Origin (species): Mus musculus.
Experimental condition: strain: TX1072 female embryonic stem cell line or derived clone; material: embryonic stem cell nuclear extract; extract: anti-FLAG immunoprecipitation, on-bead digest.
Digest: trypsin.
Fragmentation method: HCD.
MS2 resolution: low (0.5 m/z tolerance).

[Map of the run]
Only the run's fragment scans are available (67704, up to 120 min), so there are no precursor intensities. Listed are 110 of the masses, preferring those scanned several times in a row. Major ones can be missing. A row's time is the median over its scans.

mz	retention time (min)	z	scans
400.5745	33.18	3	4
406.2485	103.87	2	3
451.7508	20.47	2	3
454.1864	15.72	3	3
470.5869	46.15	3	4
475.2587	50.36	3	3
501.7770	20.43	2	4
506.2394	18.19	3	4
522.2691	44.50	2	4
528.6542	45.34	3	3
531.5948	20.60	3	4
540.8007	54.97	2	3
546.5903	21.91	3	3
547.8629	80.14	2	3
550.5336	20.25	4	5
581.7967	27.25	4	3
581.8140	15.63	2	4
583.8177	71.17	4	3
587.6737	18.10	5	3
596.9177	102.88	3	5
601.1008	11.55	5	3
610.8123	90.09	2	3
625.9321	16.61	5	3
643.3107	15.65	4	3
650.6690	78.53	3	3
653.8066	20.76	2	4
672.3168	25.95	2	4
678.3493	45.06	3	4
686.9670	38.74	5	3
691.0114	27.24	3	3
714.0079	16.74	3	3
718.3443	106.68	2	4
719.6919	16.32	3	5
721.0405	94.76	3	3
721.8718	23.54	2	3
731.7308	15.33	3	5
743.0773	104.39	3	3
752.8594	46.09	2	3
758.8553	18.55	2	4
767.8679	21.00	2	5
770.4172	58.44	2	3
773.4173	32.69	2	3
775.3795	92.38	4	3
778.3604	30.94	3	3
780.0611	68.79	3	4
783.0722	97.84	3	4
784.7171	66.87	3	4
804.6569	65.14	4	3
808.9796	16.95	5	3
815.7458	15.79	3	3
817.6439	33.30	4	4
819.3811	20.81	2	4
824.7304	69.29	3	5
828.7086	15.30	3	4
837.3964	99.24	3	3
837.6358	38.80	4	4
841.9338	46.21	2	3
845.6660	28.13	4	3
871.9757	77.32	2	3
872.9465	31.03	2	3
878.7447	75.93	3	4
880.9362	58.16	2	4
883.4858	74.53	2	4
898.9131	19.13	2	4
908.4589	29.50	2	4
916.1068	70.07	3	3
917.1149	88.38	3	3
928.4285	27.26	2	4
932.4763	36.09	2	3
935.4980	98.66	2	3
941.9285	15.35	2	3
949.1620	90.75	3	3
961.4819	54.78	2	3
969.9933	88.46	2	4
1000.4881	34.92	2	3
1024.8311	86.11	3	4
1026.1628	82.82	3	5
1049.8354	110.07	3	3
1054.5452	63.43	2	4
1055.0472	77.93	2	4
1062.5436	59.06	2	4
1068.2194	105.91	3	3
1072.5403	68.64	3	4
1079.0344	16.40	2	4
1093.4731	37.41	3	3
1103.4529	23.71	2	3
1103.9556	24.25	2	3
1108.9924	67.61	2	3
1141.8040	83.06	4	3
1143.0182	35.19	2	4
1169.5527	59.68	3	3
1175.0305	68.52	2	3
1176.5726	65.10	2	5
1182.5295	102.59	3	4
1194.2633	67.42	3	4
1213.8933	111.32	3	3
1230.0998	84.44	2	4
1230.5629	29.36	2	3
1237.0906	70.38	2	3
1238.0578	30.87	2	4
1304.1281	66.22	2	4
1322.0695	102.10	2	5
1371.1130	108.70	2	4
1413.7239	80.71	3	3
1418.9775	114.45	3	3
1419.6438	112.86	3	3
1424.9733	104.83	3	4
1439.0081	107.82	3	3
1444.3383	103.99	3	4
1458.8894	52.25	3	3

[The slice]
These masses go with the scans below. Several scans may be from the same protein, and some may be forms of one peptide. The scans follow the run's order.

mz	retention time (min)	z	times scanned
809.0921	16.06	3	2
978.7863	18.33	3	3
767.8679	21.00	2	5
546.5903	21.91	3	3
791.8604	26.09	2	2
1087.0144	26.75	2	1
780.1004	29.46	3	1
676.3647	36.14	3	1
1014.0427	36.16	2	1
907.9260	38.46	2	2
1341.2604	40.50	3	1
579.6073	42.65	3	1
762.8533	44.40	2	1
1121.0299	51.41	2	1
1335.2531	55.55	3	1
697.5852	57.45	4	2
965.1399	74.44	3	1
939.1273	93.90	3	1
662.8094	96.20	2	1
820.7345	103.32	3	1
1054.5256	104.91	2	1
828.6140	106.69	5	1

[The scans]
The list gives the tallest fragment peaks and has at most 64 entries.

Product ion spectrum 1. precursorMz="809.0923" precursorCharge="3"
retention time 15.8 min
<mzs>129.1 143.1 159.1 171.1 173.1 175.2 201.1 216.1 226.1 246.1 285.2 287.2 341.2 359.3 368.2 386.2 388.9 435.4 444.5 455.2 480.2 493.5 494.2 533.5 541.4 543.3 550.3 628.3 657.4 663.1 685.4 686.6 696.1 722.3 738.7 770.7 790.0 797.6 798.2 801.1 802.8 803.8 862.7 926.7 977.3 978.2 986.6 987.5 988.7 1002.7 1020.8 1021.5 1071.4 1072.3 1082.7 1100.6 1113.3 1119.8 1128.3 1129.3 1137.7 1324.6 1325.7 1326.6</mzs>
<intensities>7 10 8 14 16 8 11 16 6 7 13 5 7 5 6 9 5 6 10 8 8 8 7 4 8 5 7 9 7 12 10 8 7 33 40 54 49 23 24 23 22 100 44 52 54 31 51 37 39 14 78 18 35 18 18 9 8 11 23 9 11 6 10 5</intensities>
Proposed peptides:
- TRSVLRGDDVLLPCDQPSNLAR, confident, 99%
Explained peaks:
* 977.3 = b18++
* 770.7 = y14++
* 173.1 = b3++
* 1325.7 = b12
* 685.4 = a6
* 444.5 = b4
* 1100.6 = y10
* 386.2 = b7++
* 175.2 = y1
* 455.2 = y4-H2O
* 341.2 = y3-H2O
* 657.4 = y6
* 246.1 = y2
* 550.3 = b10++
* 543.3 = y5-NH3
* 359.3 = y3

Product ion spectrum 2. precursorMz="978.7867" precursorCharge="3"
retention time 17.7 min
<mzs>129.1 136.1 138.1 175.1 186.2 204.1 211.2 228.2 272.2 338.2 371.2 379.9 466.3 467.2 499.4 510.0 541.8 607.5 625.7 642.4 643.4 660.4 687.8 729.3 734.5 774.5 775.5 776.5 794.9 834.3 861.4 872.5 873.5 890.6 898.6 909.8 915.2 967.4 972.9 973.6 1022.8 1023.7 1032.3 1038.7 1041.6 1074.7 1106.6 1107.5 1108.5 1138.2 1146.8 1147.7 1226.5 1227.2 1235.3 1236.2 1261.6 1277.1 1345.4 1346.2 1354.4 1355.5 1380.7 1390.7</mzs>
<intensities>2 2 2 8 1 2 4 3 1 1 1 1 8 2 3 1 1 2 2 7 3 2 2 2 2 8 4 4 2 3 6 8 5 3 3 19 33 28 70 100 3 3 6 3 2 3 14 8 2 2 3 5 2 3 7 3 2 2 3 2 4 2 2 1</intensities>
Proposed peptides:
- ARPTTDSFDDYPPRRGDDSFGDKYR, fairly confident, 90%
Explained peaks:
* 915.2 = y15++
* 1106.6 = b10
* 1107.5 = b10 M+1
* 466.3 = y3
* 872.5 = y7
* 175.1 = y1
* 1235.3 = b22++
* 642.4 = b6
* 1032.3 = b18++
* 873.5 = y7 M+1
* 1354.4 = y23++
* 211.2 = b2-NH3
* 499.4 = a5
* 228.2 = b2
* 643.4 = b6 M+1
* 467.2 = y3 M+1
* 729.3 = b7
* 136.1 = Imm-Y
* 338.2 = y2

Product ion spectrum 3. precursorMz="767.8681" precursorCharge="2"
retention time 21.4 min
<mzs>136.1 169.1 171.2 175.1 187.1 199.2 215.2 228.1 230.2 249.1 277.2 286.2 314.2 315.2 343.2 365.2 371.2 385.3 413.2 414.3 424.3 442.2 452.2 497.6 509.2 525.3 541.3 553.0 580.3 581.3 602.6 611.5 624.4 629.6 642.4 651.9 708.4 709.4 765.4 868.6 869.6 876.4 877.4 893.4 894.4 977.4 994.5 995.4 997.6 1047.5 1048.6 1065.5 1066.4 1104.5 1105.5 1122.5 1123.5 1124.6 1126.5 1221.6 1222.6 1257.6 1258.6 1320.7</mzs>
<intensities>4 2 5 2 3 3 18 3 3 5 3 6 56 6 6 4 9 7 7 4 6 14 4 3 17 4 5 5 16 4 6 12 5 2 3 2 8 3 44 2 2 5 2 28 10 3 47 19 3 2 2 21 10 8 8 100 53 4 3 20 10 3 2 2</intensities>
Proposed peptides:
- VDVVGATQGQAGSCSR, confident, 99%
Explained peaks:
* 1122.5 = y12
* 314.2 = b3
* 1123.5 = y12 M+1
* 994.5 = y10
* 765.4 = y8
* 893.4 = y9
* 1065.5 = y11
* 1221.6 = y13
* 995.4 = y10 M+1
* 215.2 = b2
* 509.2 = y5
* 580.3 = y6
* 442.2 = a5
* 611.5 = y13++
* 894.4 = y9 M+1
* 1066.4 = y11 M+1
* 1222.6 = y13 M+1
* 708.4 = y7
* 1105.5 = y12-NH3
* 1104.5 = y12-H2O
* 385.3 = a4
* 413.2 = b4
* 286.2 = a3
* 541.3 = b6
* 876.4 = y9-NH3
* 624.4 = b7-H2O
* 581.3 = y6 M+1
* 365.2 = y3
* 187.1 = a2
* 977.4 = y10-NH3
* 709.4 = y7 M+1
* 642.4 = b7
* 877.4 = y9-NH3 M+1
* 175.1 = y1
* 1320.7 = y14
* 1047.5 = y11-H2O

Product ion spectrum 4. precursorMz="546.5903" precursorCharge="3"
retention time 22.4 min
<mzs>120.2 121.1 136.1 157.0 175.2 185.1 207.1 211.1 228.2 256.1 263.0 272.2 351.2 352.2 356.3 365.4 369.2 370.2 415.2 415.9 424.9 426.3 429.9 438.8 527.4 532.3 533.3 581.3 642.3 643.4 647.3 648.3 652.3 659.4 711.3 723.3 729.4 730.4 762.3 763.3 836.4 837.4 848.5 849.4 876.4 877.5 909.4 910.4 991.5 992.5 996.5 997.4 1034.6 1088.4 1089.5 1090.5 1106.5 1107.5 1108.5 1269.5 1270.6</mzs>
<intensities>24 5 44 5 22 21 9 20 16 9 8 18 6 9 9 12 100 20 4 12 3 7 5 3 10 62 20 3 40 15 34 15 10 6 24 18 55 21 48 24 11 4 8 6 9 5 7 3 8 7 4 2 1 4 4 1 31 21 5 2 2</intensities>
Relative to scan 2, the neutral mass is about 1296.59 Da lighter. Recurring here: scan 2's b2, b6, b7, b10 and y1.
Proposed peptides:
- ARPTTDSFDDYPPR, confident, 99%
Explained peaks:
* 369.2 = y3
* 532.3 = y4
* 729.4 = b7
* 762.3 = y6
* 136.1 = Imm-Y
* 642.3 = b6
* 647.3 = y5
* 1106.5 = b10
* 763.3 = y6 M+1
* 711.3 = b7-H2O
* 120.2 = Imm-F
* 175.2 = y1
* 185.1 = y3++
* 730.4 = b7 M+1
* 1107.5 = b10 M+1
* 370.2 = y3 M+1
* 211.1 = b2-NH3
* 533.3 = y4 M+1
* 723.3 = b13-H2O++
* 272.2 = y2
* 228.2 = b2
* 648.3 = y5 M+1
* 643.4 = b6 M+1
* 365.4 = b7++
* 527.4 = b5
* 876.4 = b8
* 356.3 = b7-H2O++
* 352.2 = y3-NH3
* 991.5 = b9
* 426.3 = b4
* 909.4 = y7
* 351.2 = y3-H2O
* 429.9 = b8-H2O++
* 877.5 = b8 M+1
* 1088.4 = b10-H2O
* 996.5 = y8
* 438.8 = b8++
* 910.4 = y7 M+1
* 997.4 = y8 M+1
* 1269.5 = b11

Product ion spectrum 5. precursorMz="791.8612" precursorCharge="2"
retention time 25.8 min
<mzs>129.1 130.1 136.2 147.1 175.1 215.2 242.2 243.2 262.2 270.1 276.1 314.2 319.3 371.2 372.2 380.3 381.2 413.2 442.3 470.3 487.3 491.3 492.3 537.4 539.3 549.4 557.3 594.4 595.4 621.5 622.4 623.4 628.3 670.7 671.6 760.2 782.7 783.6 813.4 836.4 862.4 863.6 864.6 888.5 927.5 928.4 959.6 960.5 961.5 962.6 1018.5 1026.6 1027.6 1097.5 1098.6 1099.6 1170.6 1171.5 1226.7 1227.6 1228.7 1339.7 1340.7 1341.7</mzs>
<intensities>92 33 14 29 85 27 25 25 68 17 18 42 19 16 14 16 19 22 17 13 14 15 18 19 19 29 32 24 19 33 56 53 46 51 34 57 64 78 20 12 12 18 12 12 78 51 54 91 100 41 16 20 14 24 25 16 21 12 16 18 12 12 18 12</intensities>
Against scan 3, the neutral mass is about 47.99 Da heavier. The peaks in common include scan 3's b2, b3 and y1. Shifted by that mass: that scan's y6 to 628.3, y8 to 813.4.
Proposed peptides:
- VDVVGATQGQAGSC(+47.98)SR, fairly confident, 85%
- something else, doubtful, 15%
Explained peaks:
* 175.1 = y1
* 262.2 = y2
* 782.7 = p-H2O++
* 628.3 = y6
* 314.2 = b3
* 557.3 = y5 or y11++
* 215.2 = b2
* 413.2 = y3 or b4
* 1170.6 = b13 or y12
* 813.4 = y8
* 1026.6 = b11
* 539.3 = y5-H2O
* 442.3 = a5
* 1027.6 = b11 M+1
* 470.3 = b5

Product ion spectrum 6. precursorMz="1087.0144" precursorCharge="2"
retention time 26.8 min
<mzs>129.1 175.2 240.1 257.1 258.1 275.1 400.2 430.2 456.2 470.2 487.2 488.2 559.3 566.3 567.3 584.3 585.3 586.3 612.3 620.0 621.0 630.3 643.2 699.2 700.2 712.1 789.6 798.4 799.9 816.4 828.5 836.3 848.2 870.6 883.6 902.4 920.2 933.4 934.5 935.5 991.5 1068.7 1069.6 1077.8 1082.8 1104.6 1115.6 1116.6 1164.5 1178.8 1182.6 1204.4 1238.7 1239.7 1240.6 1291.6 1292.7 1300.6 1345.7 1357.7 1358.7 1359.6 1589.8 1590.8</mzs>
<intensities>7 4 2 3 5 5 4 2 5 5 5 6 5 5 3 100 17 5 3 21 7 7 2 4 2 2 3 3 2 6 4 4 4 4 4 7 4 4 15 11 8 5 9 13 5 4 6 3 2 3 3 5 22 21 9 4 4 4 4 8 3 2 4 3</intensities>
Proposed peptides:
- TEKEAAGEGPVLYEDPPDQK, confident, 99%
Explained peaks:
* 584.3 = y5
* 585.3 = y5 M+1
* 1077.8 = p-H2O++
* 1069.6 = b11
* 991.5 = y8
* 1357.7 = y12
* 630.3 = b6
* 129.1 = y1-H2O
* 488.2 = b4
* 816.4 = b8
* 258.1 = y2-NH3
* 566.3 = y5-H2O
* 487.2 = y4
* 559.3 = b5
* 275.1 = y2
* 1589.8 = b15
* 828.5 = y7
* 1345.7 = b13
* 699.2 = y6
* 1300.6 = y11
* 1104.6 = y9
* 1182.6 = b12
* 798.4 = b8-H2O
* 1590.8 = b15 M+1
* 1358.7 = y12 M+1
* 612.3 = b6-H2O
* 700.2 = y6 M+1

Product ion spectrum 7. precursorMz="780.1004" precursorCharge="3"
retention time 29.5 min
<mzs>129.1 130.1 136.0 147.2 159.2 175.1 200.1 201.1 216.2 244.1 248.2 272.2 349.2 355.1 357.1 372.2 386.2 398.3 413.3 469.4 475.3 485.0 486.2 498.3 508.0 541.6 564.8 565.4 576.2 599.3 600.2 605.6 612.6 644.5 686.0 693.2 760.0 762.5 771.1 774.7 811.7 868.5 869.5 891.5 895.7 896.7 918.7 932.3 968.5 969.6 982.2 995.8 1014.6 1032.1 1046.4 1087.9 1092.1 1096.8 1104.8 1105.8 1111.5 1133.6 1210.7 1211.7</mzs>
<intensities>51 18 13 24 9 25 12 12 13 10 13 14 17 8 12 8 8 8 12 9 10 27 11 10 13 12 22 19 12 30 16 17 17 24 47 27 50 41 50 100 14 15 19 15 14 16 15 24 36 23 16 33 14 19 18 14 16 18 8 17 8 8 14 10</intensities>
Proposed peptides:
- RKGVEGLIDIENPNRVAQTTK, fairly confident, 90%
Explained peaks:
* 129.1 = a1 or y1-H2O
* 686.0 = y12++
* 968.5 = b9
* 995.8 = b18++
* 599.3 = a6
* 485.0 = b9++
* 175.1 = y3++
* 147.2 = y1
* 969.6 = b9 M+1
* 564.8 = y10++ or b15+++
* 1046.4 = b19++
* 1096.8 = b20++
* 349.2 = y3
* 1092.1 = y20++
* 1210.7 = b11
* 1014.6 = y9
* 248.2 = y2
* 508.0 = y9++
* 541.6 = b10++
* 413.3 = a4
* 1211.7 = b11 M+1
* 398.3 = b11-H2O+++
* 1111.5 = y10-NH3

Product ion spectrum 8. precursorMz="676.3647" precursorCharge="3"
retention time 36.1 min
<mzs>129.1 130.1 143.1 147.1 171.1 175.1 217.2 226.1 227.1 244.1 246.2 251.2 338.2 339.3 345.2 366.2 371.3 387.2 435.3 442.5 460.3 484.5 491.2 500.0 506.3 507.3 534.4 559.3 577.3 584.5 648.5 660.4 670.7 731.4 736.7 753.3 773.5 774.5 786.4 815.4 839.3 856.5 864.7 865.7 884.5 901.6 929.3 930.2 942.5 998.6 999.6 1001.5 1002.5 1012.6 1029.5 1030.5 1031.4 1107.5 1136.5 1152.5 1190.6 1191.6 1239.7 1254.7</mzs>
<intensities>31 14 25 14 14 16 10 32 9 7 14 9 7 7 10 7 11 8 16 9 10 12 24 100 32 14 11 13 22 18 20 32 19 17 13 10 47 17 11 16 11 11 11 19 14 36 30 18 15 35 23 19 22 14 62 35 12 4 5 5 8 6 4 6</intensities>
Proposed peptides:
- GLQERPSSSSPQLTVDVVK, confident, 99%
Explained peaks:
* 500.0 = y9++
* 1029.5 = b10
* 773.5 = y7
* 901.6 = y8
* 998.6 = y9
* 1030.5 = b10 M+1
* 660.4 = y6
* 506.3 = b10-H2O++
* 129.1 = y1-H2O
* 929.3 = y17++
* 143.1 = a2
* 999.6 = y9 M+1
* 577.3 = y16+++
* 670.7 = p-H2O+++
* 584.5 = b5
* 774.5 = y7 M+1
* 942.5 = b9
* 246.2 = y2
* 147.1 = y1
* 171.1 = b2
* 884.5 = y8-NH3
* 559.3 = y5
* 534.4 = y10-H2O++ or y15+++
* 460.3 = y4
* 345.2 = y3
* 387.2 = y7++
* 1254.7 = b12

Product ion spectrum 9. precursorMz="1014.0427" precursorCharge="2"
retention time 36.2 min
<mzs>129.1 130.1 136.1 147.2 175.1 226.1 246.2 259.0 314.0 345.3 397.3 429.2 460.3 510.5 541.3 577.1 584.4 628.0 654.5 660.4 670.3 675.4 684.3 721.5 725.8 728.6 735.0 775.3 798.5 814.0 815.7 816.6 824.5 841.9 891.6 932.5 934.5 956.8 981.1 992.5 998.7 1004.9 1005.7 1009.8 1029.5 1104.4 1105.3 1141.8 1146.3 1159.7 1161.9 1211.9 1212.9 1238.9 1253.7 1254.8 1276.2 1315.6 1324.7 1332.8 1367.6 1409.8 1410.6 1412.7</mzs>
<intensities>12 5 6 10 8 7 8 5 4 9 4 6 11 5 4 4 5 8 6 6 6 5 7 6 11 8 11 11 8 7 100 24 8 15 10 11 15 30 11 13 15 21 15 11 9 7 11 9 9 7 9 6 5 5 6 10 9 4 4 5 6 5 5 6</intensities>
The same neutral mass as scan 8, at another charge and at about the same time. Shared peaks include scan 8's b10, b12, y1, y2, y3, y4, y6 and y9.
Proposed peptides:
- GLQERPSSSSPQLTVDVVK, confident, 99%
Explained peaks:
* 1004.9 = p-H2O++
* 841.9 = b16++
* 998.7 = y9
* 129.1 = y1-H2O
* 460.3 = y4
* 735.0 = b14++
* 1254.8 = b12
* 891.6 = b17++
* 147.2 = y1
* 1029.5 = b10
* 345.3 = y3
* 628.0 = b12++
* 246.2 = y2
* 660.4 = y6
* 1367.6 = b13
* 584.4 = b5
* 541.3 = y5-H2O

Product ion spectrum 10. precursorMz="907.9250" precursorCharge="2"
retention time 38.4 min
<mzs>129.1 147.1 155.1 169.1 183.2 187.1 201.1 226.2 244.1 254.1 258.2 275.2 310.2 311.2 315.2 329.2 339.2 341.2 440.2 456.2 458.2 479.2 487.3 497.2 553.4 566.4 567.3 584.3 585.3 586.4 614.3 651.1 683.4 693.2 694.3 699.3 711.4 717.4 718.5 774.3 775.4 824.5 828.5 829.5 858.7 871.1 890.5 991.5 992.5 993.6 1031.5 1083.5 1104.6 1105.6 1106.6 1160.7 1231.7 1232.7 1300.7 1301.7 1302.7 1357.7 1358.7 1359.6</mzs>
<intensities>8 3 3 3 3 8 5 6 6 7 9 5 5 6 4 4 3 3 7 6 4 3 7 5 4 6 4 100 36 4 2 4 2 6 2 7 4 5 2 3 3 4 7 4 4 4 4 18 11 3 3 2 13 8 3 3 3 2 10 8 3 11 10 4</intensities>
Against scan 6, the neutral mass is about 358.18 Da lighter. The peaks in common include that scan's y2, y5, y6, y7, y8, y9, y11 and y12. Moved by the same mass: that scan's b5 to 201.1 (b2 here), b8 to 458.2 (b5 here), b11 to 711.4 (b8 here), b12 to 824.5 (b9 here), b15 to 1231.7 (b12 here).
Proposed peptides:
- EAAGEGPVLYEDPPDQK, confident, 99%
Explained peaks:
* 584.3 = y5
* 585.3 = y5 M+1
* 991.5 = y8
* 1104.6 = y9
* 992.5 = y8 M+1
* 1357.7 = y12
* 1300.7 = y11
* 1358.7 = y12 M+1
* 258.2 = y2-NH3
* 129.1 = y1-H2O
* 1301.7 = y11 M+1
* 1105.6 = y9 M+1
* 699.3 = y6
* 254.1 = b3-H2O
* 828.5 = y7
* 440.2 = b5-H2O
* 566.4 = y5-H2O
* 244.1 = a3
* 311.2 = b4-H2O
* 201.1 = b2
* 275.2 = y2
* 497.2 = b6-H2O
* 829.5 = y7 M+1
* 824.5 = b9
* 458.2 = b5
* 711.4 = b8
* 329.2 = b4
* 147.1 = y1
* 183.2 = b2-H2O
* 1231.7 = b12
* 683.4 = a8
* 1232.7 = b12 M+1

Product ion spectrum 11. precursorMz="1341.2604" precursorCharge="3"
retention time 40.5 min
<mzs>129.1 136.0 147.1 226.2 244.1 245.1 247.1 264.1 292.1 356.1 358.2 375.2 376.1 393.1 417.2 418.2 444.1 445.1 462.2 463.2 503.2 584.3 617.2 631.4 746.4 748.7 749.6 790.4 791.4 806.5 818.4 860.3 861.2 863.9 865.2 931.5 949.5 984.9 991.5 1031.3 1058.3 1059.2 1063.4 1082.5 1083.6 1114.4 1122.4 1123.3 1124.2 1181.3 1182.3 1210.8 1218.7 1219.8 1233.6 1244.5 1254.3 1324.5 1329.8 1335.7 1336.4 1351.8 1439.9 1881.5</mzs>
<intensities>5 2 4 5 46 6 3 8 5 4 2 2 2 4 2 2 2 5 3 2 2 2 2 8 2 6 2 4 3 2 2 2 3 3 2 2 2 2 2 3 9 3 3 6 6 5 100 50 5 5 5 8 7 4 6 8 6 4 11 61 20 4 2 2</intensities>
Proposed peptides:
- QYTSPEEIDAQLQAEKQKANEEDEQEEGGDGASGDPK as its M+1 isotope, tentative, 60%
- QYTSPEEIDAQLQAEKQKAN(+0.98)EEDEQEEGGDGASGDPK, doubtful, 5%
- QYTSPEEIDAQLQAEKQKANEEDEQ(+0.98)EEGGDGASGDPK, doubtful, 5%
- QYTSPEEIDAQLQAEKQ(+0.98)KANEEDEQEEGGDGASGDPK, doubtful, 5%
- something else, doubtful, 25%
Explained peaks under the best match:
* 244.1 = y2
* 631.4 = y7
* 1244.5 = b11-H2O
* 264.1 = a2
* 1181.3 = y33+++
* 292.1 = b2
* 226.2 = y2-H2O
* 129.1 = y1-H2O
* 147.1 = y1
* 393.1 = b3
* 462.2 = b4-H2O
* 1031.3 = y20++
* 1063.4 = b9
* 860.3 = y10
* 376.1 = b3-NH3
* 375.2 = b3-H2O
* 746.4 = y8
* 503.2 = y5
* 136.0 = Imm-Y

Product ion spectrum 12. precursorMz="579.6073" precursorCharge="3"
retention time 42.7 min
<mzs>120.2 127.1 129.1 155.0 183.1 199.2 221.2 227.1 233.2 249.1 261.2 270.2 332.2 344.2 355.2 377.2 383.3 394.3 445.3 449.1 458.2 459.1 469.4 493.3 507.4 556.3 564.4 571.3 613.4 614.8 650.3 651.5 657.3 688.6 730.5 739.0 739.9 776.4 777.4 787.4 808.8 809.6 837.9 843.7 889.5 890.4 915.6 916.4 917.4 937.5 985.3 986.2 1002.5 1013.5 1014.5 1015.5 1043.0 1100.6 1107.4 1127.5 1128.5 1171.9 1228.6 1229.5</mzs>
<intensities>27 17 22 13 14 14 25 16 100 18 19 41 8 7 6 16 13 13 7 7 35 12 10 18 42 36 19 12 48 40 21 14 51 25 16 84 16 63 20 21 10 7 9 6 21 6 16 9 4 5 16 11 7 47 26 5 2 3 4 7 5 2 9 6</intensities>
Proposed peptides:
- FITFTNPEHASDAMR, confident, 99%
Explained peaks:
* 233.2 = a2
* 739.0 = y13++
* 1013.5 = y9
* 507.4 = y9++
* 614.8 = y11++
* 120.2 = Imm-F
* 1014.5 = y9 M+1
* 688.6 = y12++
* 787.4 = y7
* 650.3 = y6
* 261.2 = b2
* 564.4 = y10++
* 377.2 = y3
* 394.3 = y7++
* 1228.6 = y11
* 344.2 = b3-H2O
* 1127.5 = y10
* 1229.5 = y11 M+1
* 1128.5 = y10 M+1

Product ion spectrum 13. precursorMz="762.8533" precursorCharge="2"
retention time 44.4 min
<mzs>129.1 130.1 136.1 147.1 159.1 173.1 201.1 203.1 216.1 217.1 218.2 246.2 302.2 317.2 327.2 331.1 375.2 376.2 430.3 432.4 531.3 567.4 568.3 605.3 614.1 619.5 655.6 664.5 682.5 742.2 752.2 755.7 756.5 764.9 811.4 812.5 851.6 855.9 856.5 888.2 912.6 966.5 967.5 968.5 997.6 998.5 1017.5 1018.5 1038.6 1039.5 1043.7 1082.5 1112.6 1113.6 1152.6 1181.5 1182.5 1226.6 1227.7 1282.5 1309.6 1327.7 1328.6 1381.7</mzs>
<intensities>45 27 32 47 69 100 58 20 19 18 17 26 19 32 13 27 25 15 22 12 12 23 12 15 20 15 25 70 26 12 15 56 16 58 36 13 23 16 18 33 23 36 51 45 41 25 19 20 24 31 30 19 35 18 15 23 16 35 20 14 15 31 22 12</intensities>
Proposed peptides: no confident match

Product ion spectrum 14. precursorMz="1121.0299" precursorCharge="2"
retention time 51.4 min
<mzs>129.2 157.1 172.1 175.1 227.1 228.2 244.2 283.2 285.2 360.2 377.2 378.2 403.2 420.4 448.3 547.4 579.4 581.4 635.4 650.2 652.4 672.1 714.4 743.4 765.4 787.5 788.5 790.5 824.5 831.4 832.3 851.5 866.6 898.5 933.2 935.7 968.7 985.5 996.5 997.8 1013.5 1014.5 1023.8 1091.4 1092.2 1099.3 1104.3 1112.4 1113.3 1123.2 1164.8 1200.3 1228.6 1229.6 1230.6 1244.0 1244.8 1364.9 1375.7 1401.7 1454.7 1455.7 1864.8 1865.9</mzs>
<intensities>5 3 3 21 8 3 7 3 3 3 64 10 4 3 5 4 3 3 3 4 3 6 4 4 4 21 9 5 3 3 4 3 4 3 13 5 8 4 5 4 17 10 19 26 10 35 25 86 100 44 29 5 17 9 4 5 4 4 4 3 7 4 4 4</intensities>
Against scan 12, the neutral mass is about 504.25 Da heavier. Recurring here: scan 12's y3, y6 and y7. Moved by the same mass: scan 12's b2 to 765.4 (b7 here).
Proposed peptides:
- SRGFGFITFTNPEHASDAMR, confident, 99%
Explained peaks:
* 1112.4 = p-H2O++
* 377.2 = y3
* 787.5 = y7
* 175.1 = y1
* 1013.5 = b9 or y9
* 1228.6 = b11 or y11
* 933.2 = b17++
* 378.2 = y3 M+1
* 788.5 = y7 M+1
* 968.7 = b18++
* 227.1 = b2-NH3
* 244.2 = b2
* 1454.7 = b13
* 448.3 = b4
* 985.5 = a9
* 1455.7 = b13 M+1
* 1864.8 = b17
* 1865.9 = b17 M+1
* 1375.7 = y12
* 866.6 = b8
* 765.4 = b7
* 650.2 = y6
* 579.4 = y5
* 898.5 = y8-H2O
* 635.4 = b6-NH3
* 360.2 = y3-NH3
* 157.1 = y1-H2O
* 283.2 = b3-H2O
* 652.4 = b6

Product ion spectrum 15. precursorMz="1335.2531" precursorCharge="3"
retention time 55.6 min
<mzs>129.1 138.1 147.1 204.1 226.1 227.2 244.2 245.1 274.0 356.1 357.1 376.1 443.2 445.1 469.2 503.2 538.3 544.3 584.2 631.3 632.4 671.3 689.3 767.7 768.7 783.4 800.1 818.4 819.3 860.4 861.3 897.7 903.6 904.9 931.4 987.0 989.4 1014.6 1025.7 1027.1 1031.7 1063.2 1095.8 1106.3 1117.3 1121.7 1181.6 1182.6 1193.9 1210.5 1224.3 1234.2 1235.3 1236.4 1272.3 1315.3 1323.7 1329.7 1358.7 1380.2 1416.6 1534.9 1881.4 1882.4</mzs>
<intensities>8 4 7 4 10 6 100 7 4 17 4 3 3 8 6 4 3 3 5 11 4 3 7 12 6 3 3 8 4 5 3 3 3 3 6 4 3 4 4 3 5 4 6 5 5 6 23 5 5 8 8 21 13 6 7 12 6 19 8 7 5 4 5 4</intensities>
Proposed peptides:
- (-17.03)-QYTSPEEIDAQLQAEKQKANEEDEQEEGGDGASGDPK, fairly confident, 90%
Explained peaks:
* 244.2 = y2
* 1181.6 = y33+++
* 1329.7 = p-H2O+++
* 767.7 = y22-H2O+++ or y22-NH3+++
* 1315.3 = b23++
* 631.3 = y7
* 226.1 = y2-H2O
* 818.4 = b7
* 129.1 = y1-H2O
* 1224.3 = y23++
* 1358.7 = b12
* 445.1 = b4-H2O
* 147.1 = y1
* 689.3 = b6
* 1323.7 = y25++
* 931.4 = b8
* 1095.8 = y21++
* 1031.7 = y20++
* 860.4 = y10
* 503.2 = y5
* 819.3 = b7 M+1
* 632.4 = y7 M+1
* 376.1 = b3
* 989.4 = y11
* 1027.1 = b18-H2O++
* 671.3 = b6-H2O
* 861.3 = y10 M+1

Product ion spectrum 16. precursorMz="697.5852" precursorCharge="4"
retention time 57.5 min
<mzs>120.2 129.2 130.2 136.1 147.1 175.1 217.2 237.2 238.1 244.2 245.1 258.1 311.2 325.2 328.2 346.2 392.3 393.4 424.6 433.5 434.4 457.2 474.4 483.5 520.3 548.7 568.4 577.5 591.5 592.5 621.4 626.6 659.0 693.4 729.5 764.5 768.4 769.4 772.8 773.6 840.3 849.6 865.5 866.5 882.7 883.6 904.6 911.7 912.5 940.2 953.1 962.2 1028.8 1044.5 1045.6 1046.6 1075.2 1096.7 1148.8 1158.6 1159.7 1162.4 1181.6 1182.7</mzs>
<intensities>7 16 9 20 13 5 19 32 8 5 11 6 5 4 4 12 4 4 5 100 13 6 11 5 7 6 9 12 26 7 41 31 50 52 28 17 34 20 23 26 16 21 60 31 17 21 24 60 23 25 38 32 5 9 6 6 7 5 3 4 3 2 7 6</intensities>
Proposed peptides:
- GSPYRESPLGHFESYGGTPFFQAQK, confident, 99%
Explained peaks:
* 433.5 = y7++
* 911.7 = b17++
* 865.5 = y7
* 693.4 = p-H2O++++
* 621.4 = y5
* 953.1 = b18-H2O++
* 768.4 = y6
* 962.2 = b18++
* 866.5 = y7 M+1
* 729.5 = b13++
* 591.5 = b11++
* 772.8 = b14++
* 849.6 = y22+++
* 136.1 = Imm-Y
* 769.4 = y6 M+1
* 882.7 = b16++
* 129.2 = y1-H2O
* 147.1 = y1
* 346.2 = y3
* 474.4 = y4
* 1044.5 = b10
* 120.2 = Imm-F
* 1075.2 = b20-H2O++
* 1181.6 = b11
* 258.1 = y2-NH3
* 1045.6 = b10 M+1
* 1182.7 = b11 M+1
* 457.2 = y4-NH3
* 311.2 = y5++
* 328.2 = y3-H2O
* 1148.8 = b21-H2O++

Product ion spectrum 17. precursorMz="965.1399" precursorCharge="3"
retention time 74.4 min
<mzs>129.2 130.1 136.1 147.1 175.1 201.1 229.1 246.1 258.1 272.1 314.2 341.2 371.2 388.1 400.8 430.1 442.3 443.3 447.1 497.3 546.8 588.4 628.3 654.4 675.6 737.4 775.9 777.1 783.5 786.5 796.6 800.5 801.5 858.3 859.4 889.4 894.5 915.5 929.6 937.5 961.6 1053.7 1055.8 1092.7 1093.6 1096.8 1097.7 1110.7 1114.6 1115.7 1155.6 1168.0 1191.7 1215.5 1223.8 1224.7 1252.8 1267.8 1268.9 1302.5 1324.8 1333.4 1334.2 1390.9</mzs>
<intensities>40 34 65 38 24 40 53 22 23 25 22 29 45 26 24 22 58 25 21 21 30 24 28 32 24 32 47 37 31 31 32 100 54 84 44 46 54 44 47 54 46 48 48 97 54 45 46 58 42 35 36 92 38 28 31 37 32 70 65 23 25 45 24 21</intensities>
Proposed peptides:
- IDMSLDDFQNKYTMVYEPDKTLVK, confident, 99%
Explained peaks:
* 800.5 = y7
* 1092.7 = y9
* 1168.0 = y19++
* 858.3 = y14++
* 1267.8 = y21++
* 136.1 = Imm-Y
* 801.5 = y7 M+1
* 1093.6 = y9 M+1
* 937.5 = b8
* 229.1 = b2
* 929.6 = y8
* 889.4 = y22+++
* 1333.4 = y22++
* 129.2 = y1-H2O
* 201.1 = a2
* 147.1 = y1
* 1191.7 = y10
* 654.4 = b11++
* 786.5 = b13++
* 341.2 = y3-H2O
* 1324.8 = b22++
* 588.4 = y5
* 400.8 = y7++
* 246.1 = y2
* 1390.9 = y23++
* 447.1 = b4

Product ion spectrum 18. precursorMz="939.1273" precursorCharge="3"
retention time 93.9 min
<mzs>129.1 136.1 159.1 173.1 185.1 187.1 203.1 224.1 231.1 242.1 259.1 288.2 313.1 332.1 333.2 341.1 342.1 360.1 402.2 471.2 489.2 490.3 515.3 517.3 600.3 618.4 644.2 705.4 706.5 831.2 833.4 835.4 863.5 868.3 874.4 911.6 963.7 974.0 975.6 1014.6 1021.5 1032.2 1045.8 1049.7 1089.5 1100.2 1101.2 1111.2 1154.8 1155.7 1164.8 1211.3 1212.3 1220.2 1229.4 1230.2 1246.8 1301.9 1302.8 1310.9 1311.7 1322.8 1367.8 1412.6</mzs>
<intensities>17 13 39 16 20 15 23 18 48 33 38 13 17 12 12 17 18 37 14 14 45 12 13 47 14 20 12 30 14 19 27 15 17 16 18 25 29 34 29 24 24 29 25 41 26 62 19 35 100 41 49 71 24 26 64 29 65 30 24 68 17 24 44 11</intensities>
Proposed peptides:
- ATSVEETATSLSLLSVWDKEDGYWK, fairly confident, 90%
Explained peaks:
* 1229.4 = y21++
* 1100.2 = y19++
* 1164.8 = y20++
* 1049.7 = y18++
* 159.1 = Imm-W
* 242.1 = b3-H2O
* 963.7 = y16++
* 1220.2 = y21-H2O++
* 863.5 = y14++
* 129.1 = y1-H2O
* 341.1 = b4-H2O
* 173.1 = b2
* 136.1 = Imm-Y
* 1412.6 = y11

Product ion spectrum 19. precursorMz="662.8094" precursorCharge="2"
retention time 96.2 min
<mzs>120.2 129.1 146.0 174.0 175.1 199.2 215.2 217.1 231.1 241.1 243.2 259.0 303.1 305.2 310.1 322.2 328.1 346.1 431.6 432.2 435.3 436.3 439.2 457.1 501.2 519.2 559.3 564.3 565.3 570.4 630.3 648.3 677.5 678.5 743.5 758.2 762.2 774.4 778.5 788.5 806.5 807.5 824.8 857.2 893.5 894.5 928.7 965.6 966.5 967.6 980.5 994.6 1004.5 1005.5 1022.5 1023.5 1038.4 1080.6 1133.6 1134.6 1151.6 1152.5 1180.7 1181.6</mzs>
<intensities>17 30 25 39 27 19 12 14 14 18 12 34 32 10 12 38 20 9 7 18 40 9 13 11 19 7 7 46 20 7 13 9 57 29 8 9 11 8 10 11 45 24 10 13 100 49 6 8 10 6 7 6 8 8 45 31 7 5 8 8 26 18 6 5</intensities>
Proposed peptides:
- (+42.01)-MEESELEIFR, confident, 99%
Explained peaks:
* 893.5 = y7
* 677.5 = y5
* 894.5 = y7 M+1
* 564.3 = y4
* 806.5 = y6
* 1022.5 = y8
* 435.3 = y3
* 174.0 = b1
* 322.2 = y2
* 303.1 = b2
* 1023.5 = y8 M+1
* 678.5 = y5 M+1
* 175.1 = y1
* 1151.6 = y9
* 146.0 = a1
* 807.5 = y6 M+1
* 565.3 = y4 M+1
* 501.2 = b4-H2O
* 432.2 = b3
* 1152.5 = y9 M+1
* 120.2 = Imm-F
* 630.3 = b5-H2O
* 788.5 = y6-H2O
* 305.2 = y2-NH3
* 436.3 = y3 M+1
* 648.3 = b5
* 1134.6 = y9-NH3
* 1004.5 = y8-H2O
* 1133.6 = y9-H2O
* 519.2 = b4

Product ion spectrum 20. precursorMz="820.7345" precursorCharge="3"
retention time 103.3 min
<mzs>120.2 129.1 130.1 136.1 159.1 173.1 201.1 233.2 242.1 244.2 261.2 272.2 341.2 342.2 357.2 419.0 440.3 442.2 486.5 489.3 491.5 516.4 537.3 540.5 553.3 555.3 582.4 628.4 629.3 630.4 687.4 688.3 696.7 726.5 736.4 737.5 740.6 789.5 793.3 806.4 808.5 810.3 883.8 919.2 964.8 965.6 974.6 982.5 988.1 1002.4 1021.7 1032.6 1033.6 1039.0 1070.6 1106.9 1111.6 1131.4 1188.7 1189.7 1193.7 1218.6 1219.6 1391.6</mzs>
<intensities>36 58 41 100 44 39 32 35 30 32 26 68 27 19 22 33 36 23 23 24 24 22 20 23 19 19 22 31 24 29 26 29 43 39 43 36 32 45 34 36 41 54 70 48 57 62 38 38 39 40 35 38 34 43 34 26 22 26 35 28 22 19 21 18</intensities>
Proposed peptides:
- DGVFLYFEDNAGVIVNNKGEMK as its M+1 isotope, tentative, 60%
- DGVFLYFEDN(+0.98)AGVIVNNKGEMK, doubtful, 25%
- something else, doubtful, 15%
Explained peaks under the best match:
* 136.1 = Imm-Y
* 272.2 = b3
* 129.1 = y1-H2O
* 964.8 = y17++
* 919.2 = y8
* 173.1 = b2
* 1032.6 = y9
* 120.2 = Imm-F
* 1188.7 = y11
* 419.0 = b4
* 244.2 = a3
* 630.4 = y12++
* 688.3 = y6-H2O
* 1189.7 = y11 M+1
* 687.4 = y13++
* 261.2 = y2-NH3
* 1131.4 = y10
* 486.5 = b8++

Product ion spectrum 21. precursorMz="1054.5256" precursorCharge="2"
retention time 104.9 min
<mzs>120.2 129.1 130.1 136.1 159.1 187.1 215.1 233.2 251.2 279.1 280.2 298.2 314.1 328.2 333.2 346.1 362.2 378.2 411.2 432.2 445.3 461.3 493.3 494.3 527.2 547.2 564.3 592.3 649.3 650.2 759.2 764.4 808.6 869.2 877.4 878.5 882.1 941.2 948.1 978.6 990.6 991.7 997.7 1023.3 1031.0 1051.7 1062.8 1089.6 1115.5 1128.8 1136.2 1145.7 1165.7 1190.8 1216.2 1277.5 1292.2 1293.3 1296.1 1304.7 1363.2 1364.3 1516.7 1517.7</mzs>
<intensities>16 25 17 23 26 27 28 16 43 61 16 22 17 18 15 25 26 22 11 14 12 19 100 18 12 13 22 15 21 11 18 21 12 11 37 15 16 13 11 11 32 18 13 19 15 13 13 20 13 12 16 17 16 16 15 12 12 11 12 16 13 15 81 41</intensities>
Proposed peptides:
- MFVDVPDNTVILDEMTLR, confident, 99%
Explained peaks:
* 493.3 = b4
* 1516.7 = y13
* 279.1 = b2
* 251.2 = a2
* 1517.7 = y13 M+1
* 877.4 = y7
* 990.6 = y8
* 378.2 = b3
* 564.3 = a5
* 649.3 = y5
* 764.4 = y6
* 1089.6 = y9
* 494.3 = b4 M+1
* 759.2 = y13++
* 991.7 = y8 M+1
* 1190.8 = y10
* 1304.7 = y11
* 120.2 = Imm-F
* 878.5 = y7 M+1
* 592.3 = b5
* 808.6 = y14++
* 650.2 = y5 M+1

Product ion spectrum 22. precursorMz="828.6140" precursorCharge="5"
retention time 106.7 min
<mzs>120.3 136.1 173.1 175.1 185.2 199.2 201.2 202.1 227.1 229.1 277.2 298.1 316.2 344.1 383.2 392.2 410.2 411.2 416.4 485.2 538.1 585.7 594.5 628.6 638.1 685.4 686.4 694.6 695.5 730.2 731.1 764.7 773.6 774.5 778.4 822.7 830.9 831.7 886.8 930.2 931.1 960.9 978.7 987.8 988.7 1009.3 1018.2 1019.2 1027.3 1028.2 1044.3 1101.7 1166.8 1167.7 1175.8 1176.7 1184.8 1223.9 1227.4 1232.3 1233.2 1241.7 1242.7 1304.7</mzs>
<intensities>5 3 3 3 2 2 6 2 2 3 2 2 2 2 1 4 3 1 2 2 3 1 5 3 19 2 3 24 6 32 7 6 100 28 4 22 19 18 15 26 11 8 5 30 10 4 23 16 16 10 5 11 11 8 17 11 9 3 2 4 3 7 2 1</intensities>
Proposed peptides:
- EPSNPDRLKGFGYAEFEDLDSLLSALSLNEESLGNRR, confident, 99%
Explained peaks:
* 773.6 = y14++
* 730.2 = y13++
* 987.8 = y18++
* 930.2 = y17++
* 694.6 = y12++
* 1018.2 = b18-H2O++
* 638.1 = y11++
* 1175.8 = b32+++ or b21-H2O++
* 1027.3 = b18++
* 886.8 = y16++
* 1101.7 = y20++
* 1184.8 = b21++
* 1241.7 = b11
* 1044.3 = y19++
* 594.5 = y10++
* 120.3 = Imm-F
* 778.4 = b7-H2O
* 410.2 = b4-H2O
* 136.1 = Imm-Y
* 175.1 = y1
* 227.1 = b2
* 1242.7 = b11 M+1
* 199.2 = a2

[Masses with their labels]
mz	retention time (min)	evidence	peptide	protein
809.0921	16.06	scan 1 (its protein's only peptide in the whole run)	TRSVLRGDDVLLPCDQPSNLAR	Sema4g (rests on one peptide)
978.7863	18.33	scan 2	ARPTTDSFDDYPPRRGDDSFGDKYR	Eif4b
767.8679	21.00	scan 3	VDVVGATQGQAGSCSR	Eif4b
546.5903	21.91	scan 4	ARPTTDSFDDYPPR	Eif4b
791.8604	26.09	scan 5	VDVVGATQGQAGSC(+47.98)SR	Eif4b
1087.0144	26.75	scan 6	TEKEAAGEGPVLYEDPPDQK	Apex1
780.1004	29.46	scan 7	RKGVEGLIDIENPNRVAQTTK	Pdap1
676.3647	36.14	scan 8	GLQERPSSSSPQLTVDVVK	Ccser2 (or a close relative)
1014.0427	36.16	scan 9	GLQERPSSSSPQLTVDVVK	Ccser2 (or a close relative)
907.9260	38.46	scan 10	EAAGEGPVLYEDPPDQK	Apex1
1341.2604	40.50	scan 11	QYTSPEEIDAQLQAEKQKANEEDEQEEGGDGASGDPK as its M+1 isotope (uncertain)	Pdap1, if the peptide is right
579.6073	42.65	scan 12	FITFTNPEHASDAMR	Rbm3
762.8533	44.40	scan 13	not assigned	-
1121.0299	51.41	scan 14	SRGFGFITFTNPEHASDAMR	Rbm3
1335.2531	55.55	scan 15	(-17.03)-QYTSPEEIDAQLQAEKQKANEEDEQEEGGDGASGDPK	Pdap1
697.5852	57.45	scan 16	GSPYRESPLGHFESYGGTPFFQAQK	Ccser2 (or a close relative)
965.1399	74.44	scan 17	IDMSLDDFQNKYTMVYEPDKTLVK	Bclaf3
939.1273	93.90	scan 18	ATSVEETATSLSLLSVWDKEDGYWK	Fbxo15
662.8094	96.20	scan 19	(+42.01)-MEESELEIFR	Fbxo15
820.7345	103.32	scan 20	DGVFLYFEDNAGVIVNNKGEMK as its M+1 isotope (uncertain)	Rpl23
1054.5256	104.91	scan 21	MFVDVPDNTVILDEMTLR	Ccser2 (or a close relative)
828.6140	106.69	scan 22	EPSNPDRLKGFGYAEFEDLDSLLSALSLNEESLGNRR	Eif4b

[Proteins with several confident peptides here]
- Scans 2, 3, 4, 5 and 22: 4 peptides of Eukaryotic translation initiation factor 4B (Eif4b, Q8BGD9). These scans cover residues 129-165, 201-225 and 530-545 of its 611 residues.
- Scans 6 and 10: 2 peptides of DNA repair nuclease/redox regulator APEX1 (Apex1, P28352). These scans cover residues 32-51 of its 317 residues.
- Scans 7 and 15: 2 peptides of 28 kDa heat- and acid-stable phosphoprotein (Pdap1, Q3UHX2). These scans cover residues 16-52 and 74-94 of its 181 residues. Scan 11 may belong here too.
- Scans 8, 9, 16 and 21: 3 peptides of Isoform 2 of Serine-rich coiled-coil domain-containing protein 2 (Ccser2, Q3UHI0-2). These scans cover residues 623-665 and 834-852 of its 1038 residues. Each could also come from a close relative.
- Scans 12 and 14: 2 peptides of RNA-binding protein 3 (Rbm3, O89086). These scans cover residues 46-65 of its 153 residues.
- Scans 18 and 19: 2 peptides of F-box only protein 15 (Fbxo15, Q3TJW2). These scans cover residues 1-10 and 100-124 of its 478 residues.